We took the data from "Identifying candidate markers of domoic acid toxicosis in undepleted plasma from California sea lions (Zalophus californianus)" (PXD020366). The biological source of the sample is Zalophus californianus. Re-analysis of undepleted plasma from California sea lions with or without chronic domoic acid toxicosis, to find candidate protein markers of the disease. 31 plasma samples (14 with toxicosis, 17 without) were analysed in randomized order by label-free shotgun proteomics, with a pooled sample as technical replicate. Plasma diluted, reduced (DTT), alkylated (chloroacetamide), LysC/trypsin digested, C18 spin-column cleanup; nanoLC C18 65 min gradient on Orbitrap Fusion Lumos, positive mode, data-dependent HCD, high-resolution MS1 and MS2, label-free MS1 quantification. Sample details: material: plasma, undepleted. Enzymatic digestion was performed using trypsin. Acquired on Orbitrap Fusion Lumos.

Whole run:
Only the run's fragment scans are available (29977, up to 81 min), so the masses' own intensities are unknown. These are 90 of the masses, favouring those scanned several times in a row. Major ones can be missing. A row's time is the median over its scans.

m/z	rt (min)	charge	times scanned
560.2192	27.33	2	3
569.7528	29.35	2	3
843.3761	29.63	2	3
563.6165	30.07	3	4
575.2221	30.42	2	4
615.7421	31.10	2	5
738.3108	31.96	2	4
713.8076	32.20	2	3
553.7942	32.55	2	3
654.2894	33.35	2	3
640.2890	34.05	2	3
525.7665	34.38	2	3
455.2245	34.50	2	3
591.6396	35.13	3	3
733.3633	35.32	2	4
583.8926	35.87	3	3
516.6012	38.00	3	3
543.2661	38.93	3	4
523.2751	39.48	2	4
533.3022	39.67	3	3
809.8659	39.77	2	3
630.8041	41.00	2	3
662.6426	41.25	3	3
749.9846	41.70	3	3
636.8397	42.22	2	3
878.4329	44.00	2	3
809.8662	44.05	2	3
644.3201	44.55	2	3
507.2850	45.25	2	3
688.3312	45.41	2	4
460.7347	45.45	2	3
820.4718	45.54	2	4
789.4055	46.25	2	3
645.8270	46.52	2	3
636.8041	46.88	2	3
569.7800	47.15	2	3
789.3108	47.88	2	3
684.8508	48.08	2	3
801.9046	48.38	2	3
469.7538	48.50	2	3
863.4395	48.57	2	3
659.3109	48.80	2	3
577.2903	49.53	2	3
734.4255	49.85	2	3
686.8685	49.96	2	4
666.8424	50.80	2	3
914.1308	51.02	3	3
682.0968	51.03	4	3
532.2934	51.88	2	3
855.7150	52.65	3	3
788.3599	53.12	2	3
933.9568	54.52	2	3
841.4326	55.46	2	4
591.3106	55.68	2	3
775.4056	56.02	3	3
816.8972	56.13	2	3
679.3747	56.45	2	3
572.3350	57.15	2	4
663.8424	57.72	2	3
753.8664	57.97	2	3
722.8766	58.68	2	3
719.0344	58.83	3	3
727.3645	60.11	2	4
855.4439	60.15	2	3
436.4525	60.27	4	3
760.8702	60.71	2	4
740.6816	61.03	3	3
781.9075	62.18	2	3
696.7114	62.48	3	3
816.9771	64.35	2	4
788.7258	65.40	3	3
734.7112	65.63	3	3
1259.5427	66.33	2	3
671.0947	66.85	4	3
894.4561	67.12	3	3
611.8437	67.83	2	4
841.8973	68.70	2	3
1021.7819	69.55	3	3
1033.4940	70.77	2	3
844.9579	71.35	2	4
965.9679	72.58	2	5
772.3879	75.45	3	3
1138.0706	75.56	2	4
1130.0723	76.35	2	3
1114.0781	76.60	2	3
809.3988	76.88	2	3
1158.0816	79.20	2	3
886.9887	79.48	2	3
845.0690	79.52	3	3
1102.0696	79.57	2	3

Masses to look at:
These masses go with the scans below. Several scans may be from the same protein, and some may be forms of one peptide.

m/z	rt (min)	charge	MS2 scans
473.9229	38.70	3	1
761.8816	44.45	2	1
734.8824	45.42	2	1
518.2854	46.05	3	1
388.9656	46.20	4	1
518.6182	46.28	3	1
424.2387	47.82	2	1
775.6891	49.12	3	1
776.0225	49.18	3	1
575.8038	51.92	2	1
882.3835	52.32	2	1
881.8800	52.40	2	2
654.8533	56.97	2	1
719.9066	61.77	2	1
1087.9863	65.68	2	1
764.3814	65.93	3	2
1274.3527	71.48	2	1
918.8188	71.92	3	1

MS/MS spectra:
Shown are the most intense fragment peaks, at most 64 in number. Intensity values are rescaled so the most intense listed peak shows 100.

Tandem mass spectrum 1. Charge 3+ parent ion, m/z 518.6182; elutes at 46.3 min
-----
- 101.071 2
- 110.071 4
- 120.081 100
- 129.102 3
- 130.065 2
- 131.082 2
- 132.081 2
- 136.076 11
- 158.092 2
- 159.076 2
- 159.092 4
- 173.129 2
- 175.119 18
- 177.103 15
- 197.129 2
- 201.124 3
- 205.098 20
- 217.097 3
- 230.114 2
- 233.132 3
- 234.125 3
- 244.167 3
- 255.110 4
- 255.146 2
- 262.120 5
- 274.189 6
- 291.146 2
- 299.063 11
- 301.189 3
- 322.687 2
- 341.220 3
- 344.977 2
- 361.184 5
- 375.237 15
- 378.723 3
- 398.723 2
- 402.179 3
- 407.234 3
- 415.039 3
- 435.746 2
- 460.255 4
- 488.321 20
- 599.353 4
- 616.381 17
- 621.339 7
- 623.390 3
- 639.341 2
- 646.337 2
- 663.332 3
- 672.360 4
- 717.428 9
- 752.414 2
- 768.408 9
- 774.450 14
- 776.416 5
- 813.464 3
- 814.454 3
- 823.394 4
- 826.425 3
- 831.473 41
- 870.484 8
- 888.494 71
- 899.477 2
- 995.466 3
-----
Possible peptides:
1. LNHLGHIFTFTPR selected as M+1 (prob. 0.40)
Source protein: von Willebrand factor (VWF, A0A6J2D4I9), if the peptide is right
Ions assigned:
110.071	imm. H
120.081	imm. F
158.092	y1-NH3
175.119	y1
255.146	y2-NH3
621.339	y5
672.360	b6
768.408	y6

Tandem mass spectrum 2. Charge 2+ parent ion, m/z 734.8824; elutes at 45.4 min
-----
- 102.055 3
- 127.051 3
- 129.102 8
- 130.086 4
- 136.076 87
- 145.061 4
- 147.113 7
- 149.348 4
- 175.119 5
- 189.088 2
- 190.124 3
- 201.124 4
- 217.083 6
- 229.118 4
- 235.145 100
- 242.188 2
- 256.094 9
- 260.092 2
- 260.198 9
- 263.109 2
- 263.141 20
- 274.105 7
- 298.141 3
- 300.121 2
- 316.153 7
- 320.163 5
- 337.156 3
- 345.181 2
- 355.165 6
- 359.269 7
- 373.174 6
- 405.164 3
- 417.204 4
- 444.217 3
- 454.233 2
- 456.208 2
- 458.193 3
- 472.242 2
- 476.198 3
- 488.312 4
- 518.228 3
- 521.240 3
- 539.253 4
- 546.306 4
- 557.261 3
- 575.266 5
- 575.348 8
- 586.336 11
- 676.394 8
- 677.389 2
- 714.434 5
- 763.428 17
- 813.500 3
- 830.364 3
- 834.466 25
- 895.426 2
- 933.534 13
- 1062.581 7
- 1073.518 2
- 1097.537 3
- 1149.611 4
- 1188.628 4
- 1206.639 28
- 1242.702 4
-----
Possible peptides:
1. YVGSEVASTSEVLK (prob. 0.99)
Source protein: von Willebrand factor (VWF, A0A6J2D4I9)
Ions assigned:
102.055	imm. E
127.051	int. GS-H2O
129.102	y1-H2O
130.086	y1-NH3
136.076	imm. Y
145.061	int. GS
147.113	y1
189.088	int. ST
201.124	int. EV-CO
217.083	int. SE
229.118	int. EV
235.145	a2
242.188	y2-H2O
256.094	int. GSE-H2O
260.198	y2
263.141	b2
274.105	int. GSE
298.141	int. SEV-H2O
316.153	int. SEV
320.163	b3
359.269	y3
373.174	int. VGSE
405.164	int. STSE
417.204	int. TSEV
488.312	y4
518.228	b5-H2O
575.348	y5
676.394	y6
763.428	y7
834.466	y8
933.534	y9
1062.581	y10
1149.611	y11
1188.628	y12-H2O
1206.639	y12

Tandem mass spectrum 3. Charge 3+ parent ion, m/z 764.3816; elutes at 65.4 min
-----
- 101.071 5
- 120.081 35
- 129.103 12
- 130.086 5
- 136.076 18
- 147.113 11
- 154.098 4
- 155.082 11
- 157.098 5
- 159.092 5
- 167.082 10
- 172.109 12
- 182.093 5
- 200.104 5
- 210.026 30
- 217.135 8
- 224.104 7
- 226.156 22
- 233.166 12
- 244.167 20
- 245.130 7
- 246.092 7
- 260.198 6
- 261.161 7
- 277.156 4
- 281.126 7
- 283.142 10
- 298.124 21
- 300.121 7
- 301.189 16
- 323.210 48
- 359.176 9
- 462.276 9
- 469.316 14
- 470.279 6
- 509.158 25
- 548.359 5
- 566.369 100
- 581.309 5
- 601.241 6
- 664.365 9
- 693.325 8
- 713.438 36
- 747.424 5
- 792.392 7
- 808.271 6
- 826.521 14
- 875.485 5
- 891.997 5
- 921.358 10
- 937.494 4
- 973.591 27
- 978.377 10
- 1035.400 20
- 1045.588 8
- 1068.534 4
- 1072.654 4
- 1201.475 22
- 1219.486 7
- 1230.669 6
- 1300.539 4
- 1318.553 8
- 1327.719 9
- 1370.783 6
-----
Possible peptides: no confident match

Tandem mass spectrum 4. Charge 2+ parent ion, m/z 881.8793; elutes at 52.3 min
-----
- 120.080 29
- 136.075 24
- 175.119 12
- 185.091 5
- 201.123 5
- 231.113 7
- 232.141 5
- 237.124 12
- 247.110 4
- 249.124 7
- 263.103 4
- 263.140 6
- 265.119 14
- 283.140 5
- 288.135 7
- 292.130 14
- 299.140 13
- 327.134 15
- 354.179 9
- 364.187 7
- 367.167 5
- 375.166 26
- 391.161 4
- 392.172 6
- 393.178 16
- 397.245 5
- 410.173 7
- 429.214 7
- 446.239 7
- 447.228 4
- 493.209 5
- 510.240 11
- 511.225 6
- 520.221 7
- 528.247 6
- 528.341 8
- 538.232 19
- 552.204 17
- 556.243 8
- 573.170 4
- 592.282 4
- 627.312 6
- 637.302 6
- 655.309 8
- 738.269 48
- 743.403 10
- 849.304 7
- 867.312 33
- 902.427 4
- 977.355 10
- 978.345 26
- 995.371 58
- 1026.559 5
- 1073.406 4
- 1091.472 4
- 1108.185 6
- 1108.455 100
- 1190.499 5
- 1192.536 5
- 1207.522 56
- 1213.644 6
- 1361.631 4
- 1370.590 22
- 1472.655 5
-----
Possible peptides:
1. SGFTYVIQEGEC(+57.02)C(+57.02)GR (prob. 0.99)
Source protein: von Willebrand factor (VWF, A0A6J2D4I9)
Ions assigned:
120.080	imm. F
136.075	imm. Y
175.119	y1
231.113	int. FT-H2O
232.141	y2
237.124	int. TY-CO
247.110	int. TY-H2O
249.124	int. FT
263.140	int. YV
265.119	int. TY
292.130	b3
364.187	int. TYV
375.166	b4-H2O
392.172	y3
393.178	b4
528.247	a5
538.232	b5-H2O
552.204	y4
556.243	b5
627.312	a6
637.302	b6-H2O
655.309	b6
738.269	y6
849.304	y7-H2O
867.312	y7
977.355	y8-H2O
978.345	y8-NH3
995.371	y8
1108.455	y9
1190.499	y10-NH3
1207.522	y10
1370.590	y11

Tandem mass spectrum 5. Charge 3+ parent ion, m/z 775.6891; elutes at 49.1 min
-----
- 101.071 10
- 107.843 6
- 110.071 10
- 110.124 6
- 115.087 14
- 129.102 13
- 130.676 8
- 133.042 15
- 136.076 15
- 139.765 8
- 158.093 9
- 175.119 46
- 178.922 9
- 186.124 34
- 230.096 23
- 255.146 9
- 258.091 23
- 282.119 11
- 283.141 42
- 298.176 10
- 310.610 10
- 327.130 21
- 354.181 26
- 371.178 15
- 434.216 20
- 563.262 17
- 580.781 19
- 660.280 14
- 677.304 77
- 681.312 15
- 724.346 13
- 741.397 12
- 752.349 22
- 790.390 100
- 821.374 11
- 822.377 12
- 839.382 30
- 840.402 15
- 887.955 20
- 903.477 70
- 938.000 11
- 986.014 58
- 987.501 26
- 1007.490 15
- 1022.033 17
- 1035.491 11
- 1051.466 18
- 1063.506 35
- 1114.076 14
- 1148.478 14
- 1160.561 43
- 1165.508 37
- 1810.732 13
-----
Possible peptides:
1. NVGSHWASPDNPC(+57.02)LINEC(+57.02)VR (prob. 0.99)
Source protein: von Willebrand factor (VWF, A0A6J2D4I9)
Ions assigned:
110.071	imm. H
133.042	imm. C(cam)
158.093	y1-NH3
175.119	y1
186.124	a2
230.096	int. PC(+57.02)-CO
258.091	int. PC(+57.02)
282.119	int. GSH
327.130	int. PDN
371.178	int. PC(+57.02)L
434.216	y3
563.262	y4
580.781	y9²⁺
660.280	y5-NH3
677.304	y5
681.312	b6
752.349	b7
790.390	y6
821.374	b8-H2O
839.382	b8
903.477	y7
1051.466	b10
1063.506	y8
1148.478	b11-NH3
1160.561	y9
1165.508	b11

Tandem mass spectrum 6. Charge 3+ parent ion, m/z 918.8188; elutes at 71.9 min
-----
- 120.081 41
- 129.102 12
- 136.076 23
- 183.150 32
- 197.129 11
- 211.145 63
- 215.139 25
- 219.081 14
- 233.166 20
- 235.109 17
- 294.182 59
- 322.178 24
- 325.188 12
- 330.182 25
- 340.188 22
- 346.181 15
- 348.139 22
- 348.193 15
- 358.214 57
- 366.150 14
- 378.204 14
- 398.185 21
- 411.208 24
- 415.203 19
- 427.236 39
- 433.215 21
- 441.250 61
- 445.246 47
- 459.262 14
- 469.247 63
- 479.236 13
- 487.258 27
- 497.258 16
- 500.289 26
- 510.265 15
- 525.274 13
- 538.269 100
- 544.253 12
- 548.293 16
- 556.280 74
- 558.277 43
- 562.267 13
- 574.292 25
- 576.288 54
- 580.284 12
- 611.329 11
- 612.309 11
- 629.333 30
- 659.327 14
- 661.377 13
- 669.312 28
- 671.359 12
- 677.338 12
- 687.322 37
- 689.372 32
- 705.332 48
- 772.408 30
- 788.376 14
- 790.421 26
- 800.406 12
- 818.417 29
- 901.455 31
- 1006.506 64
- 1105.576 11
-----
Possible peptides:
1. LTQVSVLQYGSSTITAVPWNVAYEK (prob. 0.60)
Source protein: von Willebrand factor (VWF, A0A6J2D4I9), if the peptide is right
Ions assigned:
129.102	y1-H2O
136.076	imm. Y
197.129	b2-H2O
215.139	b2
325.188	b3-H2O
510.265	y4
580.284	y10-NH3²⁺
611.329	b6-NH3
1006.506	y8
1105.576	y9

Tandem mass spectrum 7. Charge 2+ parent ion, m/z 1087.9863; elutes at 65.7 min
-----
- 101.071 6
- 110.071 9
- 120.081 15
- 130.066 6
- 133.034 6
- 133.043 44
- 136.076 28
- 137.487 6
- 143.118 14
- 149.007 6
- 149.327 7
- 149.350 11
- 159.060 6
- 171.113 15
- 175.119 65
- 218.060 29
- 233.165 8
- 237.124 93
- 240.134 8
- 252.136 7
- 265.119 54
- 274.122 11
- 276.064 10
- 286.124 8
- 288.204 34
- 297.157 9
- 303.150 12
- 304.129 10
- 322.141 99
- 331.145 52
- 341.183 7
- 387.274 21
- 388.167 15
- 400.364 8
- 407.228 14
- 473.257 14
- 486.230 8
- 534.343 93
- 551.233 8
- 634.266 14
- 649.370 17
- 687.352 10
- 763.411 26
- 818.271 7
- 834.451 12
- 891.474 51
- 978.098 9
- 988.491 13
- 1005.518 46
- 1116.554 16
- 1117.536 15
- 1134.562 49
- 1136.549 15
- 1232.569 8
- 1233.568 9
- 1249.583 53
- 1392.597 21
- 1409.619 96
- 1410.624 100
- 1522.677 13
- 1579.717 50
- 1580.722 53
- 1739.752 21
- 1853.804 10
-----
Possible peptides:
1. TYGLC(+57.02)GIC(+57.02)DENGANDFVLR selected as M+1 (prob. 0.99)
Source protein: von Willebrand factor (VWF, A0A6J2D4I9)
Ions assigned:
120.081	imm. F
133.043	imm. C(cam)
136.076	imm. Y
143.118	int. GL-CO
171.113	int. GL
175.119	y1
218.060	int. C(+57.02)G
237.124	a2
265.119	b2
274.122	int. LC(+57.02)
276.064	int. C(+57.02)D
288.204	y2
304.129	b3-H2O
322.141	b3
331.145	int. GLC(+57.02)
387.274	y3
388.167	int. GLC(+57.02)G
534.343	y4
634.266	b6-H2O
649.370	y5
763.411	y6
834.451	y7
891.474	y8
988.491	y9-NH3
1005.518	y9
1116.554	y10-H2O
1117.536	y10-NH3
1134.562	y10
1232.569	y11-NH3
1233.568	y11-NH3 13C
1249.583	y11
1392.597	y12-NH3
1409.619	y12
1410.624	y12 13C
1579.717	y14
1580.722	y14 13C
1739.752	y15

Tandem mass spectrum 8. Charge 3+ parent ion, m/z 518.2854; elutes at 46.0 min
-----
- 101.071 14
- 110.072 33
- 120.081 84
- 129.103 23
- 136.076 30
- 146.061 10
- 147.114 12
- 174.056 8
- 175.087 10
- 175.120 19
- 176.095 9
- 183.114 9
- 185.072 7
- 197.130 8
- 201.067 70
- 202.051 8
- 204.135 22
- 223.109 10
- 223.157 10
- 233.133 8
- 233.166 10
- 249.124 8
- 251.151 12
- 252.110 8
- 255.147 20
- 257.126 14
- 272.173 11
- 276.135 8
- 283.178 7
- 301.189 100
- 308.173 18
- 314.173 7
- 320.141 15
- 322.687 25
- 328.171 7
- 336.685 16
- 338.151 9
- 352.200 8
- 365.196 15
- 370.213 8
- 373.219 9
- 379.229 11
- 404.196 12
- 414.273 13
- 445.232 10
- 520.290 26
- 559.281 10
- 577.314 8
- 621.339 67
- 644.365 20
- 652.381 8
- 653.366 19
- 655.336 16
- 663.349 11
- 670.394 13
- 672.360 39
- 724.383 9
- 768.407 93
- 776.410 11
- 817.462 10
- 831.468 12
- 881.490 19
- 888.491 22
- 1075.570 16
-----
Possible peptides:
1. LNHLGHIFTFTPR (prob. 0.99)
Source protein: von Willebrand factor (VWF, A0A6J2D4I9)
Ions assigned:
110.072	imm. H
120.081	imm. F
175.120	y1
223.157	int. HL-CO
249.124	int. FT
251.151	int. HL
252.110	int. NH
255.147	y2-NH3
272.173	y2
308.173	int. HLG
328.171	b6-NH3²⁺
336.685	b6²⁺
365.196	b3
373.219	y3
445.232	int. HLGH
520.290	y4
621.339	y5
644.365	a6
655.336	b6-NH3
672.360	b6
768.407	y6
881.490	y7
1075.570	y9

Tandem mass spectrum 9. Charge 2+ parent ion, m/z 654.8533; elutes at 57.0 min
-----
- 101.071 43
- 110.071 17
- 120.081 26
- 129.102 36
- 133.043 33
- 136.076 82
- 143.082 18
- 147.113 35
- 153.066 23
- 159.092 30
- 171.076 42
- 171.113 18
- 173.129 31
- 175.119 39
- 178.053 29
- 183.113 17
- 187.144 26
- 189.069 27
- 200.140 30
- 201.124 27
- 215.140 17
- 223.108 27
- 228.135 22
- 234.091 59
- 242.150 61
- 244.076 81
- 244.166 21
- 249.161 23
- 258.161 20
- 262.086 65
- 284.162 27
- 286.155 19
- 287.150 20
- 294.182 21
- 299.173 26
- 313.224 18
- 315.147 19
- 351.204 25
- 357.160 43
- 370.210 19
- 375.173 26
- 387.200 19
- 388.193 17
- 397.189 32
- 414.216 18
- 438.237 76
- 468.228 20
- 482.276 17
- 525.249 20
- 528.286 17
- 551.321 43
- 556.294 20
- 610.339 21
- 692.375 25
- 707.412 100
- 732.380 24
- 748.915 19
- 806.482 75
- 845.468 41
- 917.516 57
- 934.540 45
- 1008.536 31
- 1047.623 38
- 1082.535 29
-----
Possible peptides:
1. C(+57.02)TIQVGVISGFK (prob. 0.99)
Source protein: von Willebrand factor (VWF, A0A6J2D4I9)
Ions assigned:
101.071	imm. Q
120.081	imm. F
129.102	y1-H2O
133.043	a1
147.113	y1
173.129	int. IS-CO
183.113	int. IS-H2O
187.144	int. TI-CO
200.140	int. QV-CO
201.124	int. IS
215.140	int. TI
228.135	int. QV
234.091	a2
242.150	int. IQ
244.076	b2-H2O
262.086	b2
294.182	y2
351.204	y3
357.160	b3-H2O
375.173	b3
438.237	y4
551.321	y5
707.412	y7
806.482	y8
917.516	y9-NH3
934.540	y9
1047.623	y10

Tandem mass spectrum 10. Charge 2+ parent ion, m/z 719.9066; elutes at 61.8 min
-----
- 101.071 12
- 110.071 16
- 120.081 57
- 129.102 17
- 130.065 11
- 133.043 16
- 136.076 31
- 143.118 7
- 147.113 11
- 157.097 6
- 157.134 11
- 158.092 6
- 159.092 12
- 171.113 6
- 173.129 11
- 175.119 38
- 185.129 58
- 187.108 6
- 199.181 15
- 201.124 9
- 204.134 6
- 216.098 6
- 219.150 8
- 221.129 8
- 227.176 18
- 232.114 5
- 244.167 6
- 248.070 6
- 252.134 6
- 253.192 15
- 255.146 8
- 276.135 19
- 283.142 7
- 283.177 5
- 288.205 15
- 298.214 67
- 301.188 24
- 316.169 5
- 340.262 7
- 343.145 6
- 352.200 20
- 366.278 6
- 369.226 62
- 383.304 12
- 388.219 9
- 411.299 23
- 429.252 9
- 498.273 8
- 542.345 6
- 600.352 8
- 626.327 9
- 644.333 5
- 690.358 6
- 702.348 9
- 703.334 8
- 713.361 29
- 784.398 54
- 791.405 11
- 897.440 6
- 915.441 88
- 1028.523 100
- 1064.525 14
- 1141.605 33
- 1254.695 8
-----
Possible peptides:
1. IALILMASQEPPR (prob. 0.99)
Source protein: von Willebrand factor (VWF, A0A6J2D4I9)
Ions assigned:
101.071	imm. Q
157.134	a2
158.092	y1-NH3
175.119	y1
185.129	b2
199.181	int. LI-CO
216.098	int. SQ
227.176	int. LI
255.146	y2-NH3
298.214	b3
316.169	int. LMA
340.262	int. LIL
352.200	y3-NH3
369.226	y3
383.304	a4
411.299	b4
429.252	int. ILMA
498.273	y4
626.327	y5
713.361	y6
784.398	y7
915.441	y8
1028.523	y9
1141.605	y10
1254.695	y11

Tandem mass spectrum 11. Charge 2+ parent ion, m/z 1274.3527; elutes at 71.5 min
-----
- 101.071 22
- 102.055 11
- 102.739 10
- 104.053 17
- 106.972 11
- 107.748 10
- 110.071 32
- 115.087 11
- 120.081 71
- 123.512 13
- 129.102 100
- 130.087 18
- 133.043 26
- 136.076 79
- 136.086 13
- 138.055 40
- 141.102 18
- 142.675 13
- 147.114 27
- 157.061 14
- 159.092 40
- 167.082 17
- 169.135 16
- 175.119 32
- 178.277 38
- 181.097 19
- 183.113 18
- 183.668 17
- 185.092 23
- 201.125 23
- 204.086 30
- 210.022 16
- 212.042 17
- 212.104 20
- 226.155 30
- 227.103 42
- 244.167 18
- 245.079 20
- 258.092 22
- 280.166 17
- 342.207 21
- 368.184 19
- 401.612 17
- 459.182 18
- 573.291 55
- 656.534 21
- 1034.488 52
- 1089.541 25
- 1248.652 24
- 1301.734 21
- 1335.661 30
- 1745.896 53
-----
Possible peptides: no peptide assigned

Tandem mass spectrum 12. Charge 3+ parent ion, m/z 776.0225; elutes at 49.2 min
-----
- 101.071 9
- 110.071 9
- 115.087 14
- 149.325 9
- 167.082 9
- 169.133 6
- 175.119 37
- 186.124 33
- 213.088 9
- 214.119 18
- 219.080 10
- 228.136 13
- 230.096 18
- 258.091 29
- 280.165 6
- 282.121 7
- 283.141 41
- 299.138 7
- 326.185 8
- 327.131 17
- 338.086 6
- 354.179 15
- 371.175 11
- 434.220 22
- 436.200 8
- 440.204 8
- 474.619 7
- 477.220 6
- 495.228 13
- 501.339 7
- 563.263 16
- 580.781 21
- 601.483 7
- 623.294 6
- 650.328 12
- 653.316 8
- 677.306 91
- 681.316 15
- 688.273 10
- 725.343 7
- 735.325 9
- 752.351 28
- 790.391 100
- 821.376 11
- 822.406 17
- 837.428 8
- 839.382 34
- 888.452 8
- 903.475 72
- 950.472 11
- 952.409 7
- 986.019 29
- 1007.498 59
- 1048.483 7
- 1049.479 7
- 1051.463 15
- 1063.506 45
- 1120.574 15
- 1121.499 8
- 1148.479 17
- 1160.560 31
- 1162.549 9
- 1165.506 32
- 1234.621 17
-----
Possible peptides:
1. NVGSHWASPDNPC(+57.02)LINEC(+57.02)VR selected as M+1 (prob. 0.99)
Source protein: von Willebrand factor (VWF, A0A6J2D4I9)
Ions assigned:
110.071	imm. H
175.119	y1
186.124	a2
213.088	int. PD
214.119	b2
228.136	int. IN
230.096	int. PC(+57.02)-CO
258.091	int. PC(+57.02)
282.121	int. GSH
327.131	int. PDN
371.175	int. PC(+57.02)L
434.220	y3
477.220	b5-H2O
495.228	b5
563.263	y4
580.781	y9²⁺
653.316	a6
677.306	y5
681.316	b6
735.325	b7-NH3
752.351	b7
790.391	y6
821.376	b8-H2O
839.382	b8
903.475	y7
1051.463	b10
1063.506	y8
1148.479	b11-NH3
1160.560	y9
1165.506	b11

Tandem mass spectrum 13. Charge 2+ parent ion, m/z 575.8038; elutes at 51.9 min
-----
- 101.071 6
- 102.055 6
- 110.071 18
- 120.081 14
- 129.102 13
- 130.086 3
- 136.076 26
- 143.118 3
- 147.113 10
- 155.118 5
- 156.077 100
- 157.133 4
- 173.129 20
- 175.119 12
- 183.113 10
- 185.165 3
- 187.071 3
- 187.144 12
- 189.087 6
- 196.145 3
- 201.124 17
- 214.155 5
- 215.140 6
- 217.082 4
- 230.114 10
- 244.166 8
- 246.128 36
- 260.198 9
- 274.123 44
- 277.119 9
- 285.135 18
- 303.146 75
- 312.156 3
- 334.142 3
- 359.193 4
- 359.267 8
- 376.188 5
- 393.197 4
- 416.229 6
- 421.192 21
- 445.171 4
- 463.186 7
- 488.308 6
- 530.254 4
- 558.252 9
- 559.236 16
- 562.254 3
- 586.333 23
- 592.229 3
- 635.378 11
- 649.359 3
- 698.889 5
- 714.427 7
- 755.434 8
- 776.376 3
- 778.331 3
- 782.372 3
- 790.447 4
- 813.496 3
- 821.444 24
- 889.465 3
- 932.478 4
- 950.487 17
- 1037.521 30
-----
Possible peptides:
1. LSEGEFEVLK (prob. 0.99)
Source protein: von Willebrand factor (VWF, A0A6J2D4I9)
Ions assigned:
102.055	imm. E
120.081	imm. F
129.102	y1-H2O
130.086	y1-NH3
147.113	y1
173.129	a2
183.113	b2-H2O
201.124	b2
260.198	y2
312.156	b3-H2O
334.142	int. GEF
359.267	y3
376.188	int. FEV
463.186	int. EGEF
488.308	y4
635.378	y5
821.444	y7
932.478	y8-H2O
950.487	y8
1037.521	y9

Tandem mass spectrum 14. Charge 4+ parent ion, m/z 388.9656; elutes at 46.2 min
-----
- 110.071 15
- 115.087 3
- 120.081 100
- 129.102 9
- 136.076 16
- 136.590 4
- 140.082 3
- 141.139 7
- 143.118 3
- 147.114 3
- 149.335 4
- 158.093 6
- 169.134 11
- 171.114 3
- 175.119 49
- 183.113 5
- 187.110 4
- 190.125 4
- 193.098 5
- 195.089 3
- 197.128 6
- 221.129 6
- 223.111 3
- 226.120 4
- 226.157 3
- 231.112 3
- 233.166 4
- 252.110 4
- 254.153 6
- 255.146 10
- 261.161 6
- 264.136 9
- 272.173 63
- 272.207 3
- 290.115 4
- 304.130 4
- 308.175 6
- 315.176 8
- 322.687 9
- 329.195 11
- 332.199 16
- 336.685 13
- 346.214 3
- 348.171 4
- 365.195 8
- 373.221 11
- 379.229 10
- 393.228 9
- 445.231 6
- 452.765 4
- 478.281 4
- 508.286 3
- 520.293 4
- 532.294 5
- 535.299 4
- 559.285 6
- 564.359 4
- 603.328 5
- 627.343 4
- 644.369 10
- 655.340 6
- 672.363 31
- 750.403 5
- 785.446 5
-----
Same neutral mass as scan 8, at another charge and at about the same time. The peaks in common include scan 8's b3, b6, b6²⁺, y1, y2, y3 and y4.
Possible peptides:
1. LNHLGHIFTFTPR (prob. 0.99)
Source protein: von Willebrand factor (VWF, A0A6J2D4I9)
Ions assigned:
110.071	imm. H
120.081	imm. F
136.590	y2²⁺
143.118	int. LG-CO
158.093	y1-NH3
171.114	int. LG
175.119	y1
195.089	int. GH
233.166	int. IF-CO
252.110	int. NH
255.146	y2-NH3
261.161	int. IF
272.173	y2
308.175	int. HLG
336.685	b6²⁺
348.171	b3-NH3
365.195	b3
373.221	y3
393.228	b7²⁺
445.231	int. HLGH
478.281	b4
508.286	b9-H2O²⁺
520.293	y4
535.299	b5
603.328	y5-H2O
644.369	a6
655.340	b6-NH3
672.363	b6
750.403	y6-H2O
785.446	b7

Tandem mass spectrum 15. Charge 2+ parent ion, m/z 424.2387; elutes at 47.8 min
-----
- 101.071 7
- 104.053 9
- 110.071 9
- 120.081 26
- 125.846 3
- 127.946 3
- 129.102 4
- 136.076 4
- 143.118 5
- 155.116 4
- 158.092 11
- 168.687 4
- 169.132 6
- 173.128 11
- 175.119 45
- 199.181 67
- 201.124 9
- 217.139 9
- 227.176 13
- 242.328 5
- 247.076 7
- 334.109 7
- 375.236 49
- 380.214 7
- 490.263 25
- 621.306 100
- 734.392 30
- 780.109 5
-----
Possible peptides:
1. LIMDSLR (prob. 0.50)
2. LLMDSLR (prob. 0.50)
The I/L forms fit the peaks equally well.
Source protein: Sentrin-specific protease 6 (SENP6, A0A6J2DKK9)
Ions assigned for the first candidate:
104.053	imm. M
158.092	y1-NH3
173.128	int. SL-CO
175.119	y1
199.181	a2
201.124	int. SL
227.176	b2
247.076	int. MD
334.109	int. MDS
375.236	y3
490.263	y4
621.306	y5
734.392	y6

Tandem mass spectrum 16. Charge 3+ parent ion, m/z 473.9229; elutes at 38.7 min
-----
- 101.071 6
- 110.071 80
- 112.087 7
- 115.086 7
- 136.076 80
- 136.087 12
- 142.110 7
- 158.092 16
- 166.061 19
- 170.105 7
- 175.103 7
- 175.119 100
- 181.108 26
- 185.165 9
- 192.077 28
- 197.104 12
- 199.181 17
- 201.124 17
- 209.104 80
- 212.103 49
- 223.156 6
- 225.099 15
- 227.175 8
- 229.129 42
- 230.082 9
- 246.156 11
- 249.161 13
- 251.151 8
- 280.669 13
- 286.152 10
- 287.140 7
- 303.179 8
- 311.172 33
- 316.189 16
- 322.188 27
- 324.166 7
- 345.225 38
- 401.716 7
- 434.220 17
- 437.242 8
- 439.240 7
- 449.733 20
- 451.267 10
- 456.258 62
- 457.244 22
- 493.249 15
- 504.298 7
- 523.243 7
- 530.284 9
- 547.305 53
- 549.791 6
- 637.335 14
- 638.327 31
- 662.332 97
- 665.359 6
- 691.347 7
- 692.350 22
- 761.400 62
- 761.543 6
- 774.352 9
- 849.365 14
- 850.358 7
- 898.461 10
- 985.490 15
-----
Possible peptides:
1. AHLLSHVDLMQR (prob. 0.99)
Source protein: von Willebrand factor (VWF, A0A6J2D4I9)
Ions assigned:
101.071	imm. Q
110.071	imm. H
112.087	imm. R-NH3
158.092	y1-NH3
175.119	y1
181.108	a2
197.104	int. SH-CO
199.181	int. LL-CO
201.124	int. LS
209.104	b2
223.156	int. HL-CO
225.099	int. SH
227.175	int. LL
251.151	int. HL
286.152	y2-NH3
303.179	y2
322.188	b3
324.166	int. SHV
434.220	y3
449.733	y7²⁺
451.267	int. HLLS
493.249	y8²⁺
504.298	b5-H2O
547.305	y4
549.791	y9²⁺
662.332	y5
761.400	y6
898.461	y7
985.490	y8

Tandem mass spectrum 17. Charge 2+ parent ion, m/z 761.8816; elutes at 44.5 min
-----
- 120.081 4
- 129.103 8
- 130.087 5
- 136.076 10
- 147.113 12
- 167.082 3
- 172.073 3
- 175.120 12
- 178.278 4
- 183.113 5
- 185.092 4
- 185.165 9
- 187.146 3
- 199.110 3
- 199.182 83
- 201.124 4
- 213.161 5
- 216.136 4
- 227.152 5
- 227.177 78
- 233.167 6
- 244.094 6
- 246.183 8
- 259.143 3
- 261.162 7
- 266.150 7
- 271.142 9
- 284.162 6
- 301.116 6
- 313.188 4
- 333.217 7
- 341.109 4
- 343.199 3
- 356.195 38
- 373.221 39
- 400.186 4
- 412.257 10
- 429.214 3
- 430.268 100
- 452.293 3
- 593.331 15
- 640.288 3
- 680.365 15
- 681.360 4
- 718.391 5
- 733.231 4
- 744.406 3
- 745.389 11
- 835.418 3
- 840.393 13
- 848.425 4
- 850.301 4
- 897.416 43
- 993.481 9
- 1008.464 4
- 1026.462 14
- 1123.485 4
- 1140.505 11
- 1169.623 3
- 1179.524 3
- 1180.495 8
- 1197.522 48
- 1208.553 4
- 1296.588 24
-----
Possible peptides:
1. ILVGNEGC(+57.02)SYPSVK (prob. 0.99)
Source protein: von Willebrand factor (VWF, A0A6J2D4I9)
Ions assigned:
129.103	y1-H2O
130.087	y1-NH3
136.076	imm. Y
147.113	y1
167.082	int. PS-H2O
172.073	int. GN
185.092	int. PS
185.165	int. LV-CO
199.182	a2
213.161	int. LV
227.177	b2
244.094	int. NE
246.183	y2
266.150	int. PSV-H2O
271.142	int. VGN
284.162	int. PSV
301.116	int. GNE
333.217	y3
400.186	int. VGNE
412.257	y4-H2O
430.268	y4
593.331	y5
640.288	y12-NH3²⁺
680.365	y6
840.393	y7
897.416	y8
1026.462	y9
1123.485	y10-NH3
1140.505	y10
1179.524	y11-H2O
1180.495	y11-NH3
1197.522	y11
1296.588	y12

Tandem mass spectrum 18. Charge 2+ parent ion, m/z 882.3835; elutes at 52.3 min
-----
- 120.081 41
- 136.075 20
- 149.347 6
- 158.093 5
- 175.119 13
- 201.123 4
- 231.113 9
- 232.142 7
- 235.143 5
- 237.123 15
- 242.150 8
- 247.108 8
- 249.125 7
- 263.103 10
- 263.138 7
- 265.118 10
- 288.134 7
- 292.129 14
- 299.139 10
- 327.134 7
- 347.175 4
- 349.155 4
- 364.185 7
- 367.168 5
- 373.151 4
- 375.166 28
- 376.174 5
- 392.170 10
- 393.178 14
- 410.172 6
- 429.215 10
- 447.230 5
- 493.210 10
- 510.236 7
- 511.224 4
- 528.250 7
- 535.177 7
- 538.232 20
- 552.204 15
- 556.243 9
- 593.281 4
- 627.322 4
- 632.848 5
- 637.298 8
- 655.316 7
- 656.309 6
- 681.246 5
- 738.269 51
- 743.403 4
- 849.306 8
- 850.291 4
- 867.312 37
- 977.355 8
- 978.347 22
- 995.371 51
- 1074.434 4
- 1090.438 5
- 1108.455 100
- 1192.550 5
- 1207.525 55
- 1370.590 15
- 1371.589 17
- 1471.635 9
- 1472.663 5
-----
Possible peptides:
1. SGFTYVIQEGEC(+57.02)C(+57.02)GR selected as M+1 (prob. 0.99)
Source protein: von Willebrand factor (VWF, A0A6J2D4I9)
Ions assigned:
120.081	imm. F
136.075	imm. Y
158.093	y1-NH3
175.119	y1
231.113	int. FT-H2O
232.142	y2
235.143	int. YV-CO
237.123	int. TY-CO
242.150	int. IQ
247.108	int. TY-H2O
249.125	int. FT
263.138	int. YV
265.118	int. TY
292.129	b3
364.185	int. TYV
375.166	b4-H2O
392.170	y3
393.178	b4
528.250	a5
535.177	y4-NH3
538.232	b5-H2O
552.204	y4
556.243	b5
637.298	b6-H2O
655.316	b6
681.246	y5
738.269	y6
849.306	y7-H2O
850.291	y7-NH3
867.312	y7
977.355	y8-H2O
978.347	y8-NH3
995.371	y8
1090.438	y9-H2O
1108.455	y9
1207.525	y10
1370.590	y11
1371.589	b12
1471.635	y12

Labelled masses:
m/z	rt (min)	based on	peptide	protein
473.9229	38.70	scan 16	AHLLSHVDLMQR	VWF
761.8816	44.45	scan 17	ILVGNEGC(+57.02)SYPSVK	VWF
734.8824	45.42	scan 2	YVGSEVASTSEVLK	VWF
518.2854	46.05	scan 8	LNHLGHIFTFTPR	VWF
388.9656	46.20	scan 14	LNHLGHIFTFTPR	VWF
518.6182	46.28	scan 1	LNHLGHIFTFTPR selected as M+1 (only a guess)	VWF, if the peptide is right
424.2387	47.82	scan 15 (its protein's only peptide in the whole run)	LIMDSLR (I or L uncertain)	SENP6 (rests on one peptide)
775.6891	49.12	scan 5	NVGSHWASPDNPC(+57.02)LINEC(+57.02)VR	VWF
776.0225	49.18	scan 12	NVGSHWASPDNPC(+57.02)LINEC(+57.02)VR selected as M+1	VWF
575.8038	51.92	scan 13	LSEGEFEVLK	VWF
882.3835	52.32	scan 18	SGFTYVIQEGEC(+57.02)C(+57.02)GR selected as M+1	VWF
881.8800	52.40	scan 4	SGFTYVIQEGEC(+57.02)C(+57.02)GR	VWF
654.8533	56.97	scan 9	C(+57.02)TIQVGVISGFK	VWF
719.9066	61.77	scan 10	IALILMASQEPPR	VWF
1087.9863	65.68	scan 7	TYGLC(+57.02)GIC(+57.02)DENGANDFVLR selected as M+1	VWF
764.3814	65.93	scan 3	no label	-
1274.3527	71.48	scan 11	no label	-
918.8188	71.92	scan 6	LTQVSVLQYGSSTITAVPWNVAYEK (uncertain)	VWF, if the peptide is right

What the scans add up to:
- Scans 2, 4, 5, 7, 8, 9, 10, 12, 13, 14, 16, 17 and 18: 10 peptides of von Willebrand factor (VWF, A0A6J2D4I9). These scans cover residues 907-920, 1288-1297, 1349-1362, 1380-1392, 1752-1763, 2052-2064, 2081-2099, 2479-2493, 2516-2535 and 2605-2616 of its 2813 residues. Scans 1 and 6 may belong here too.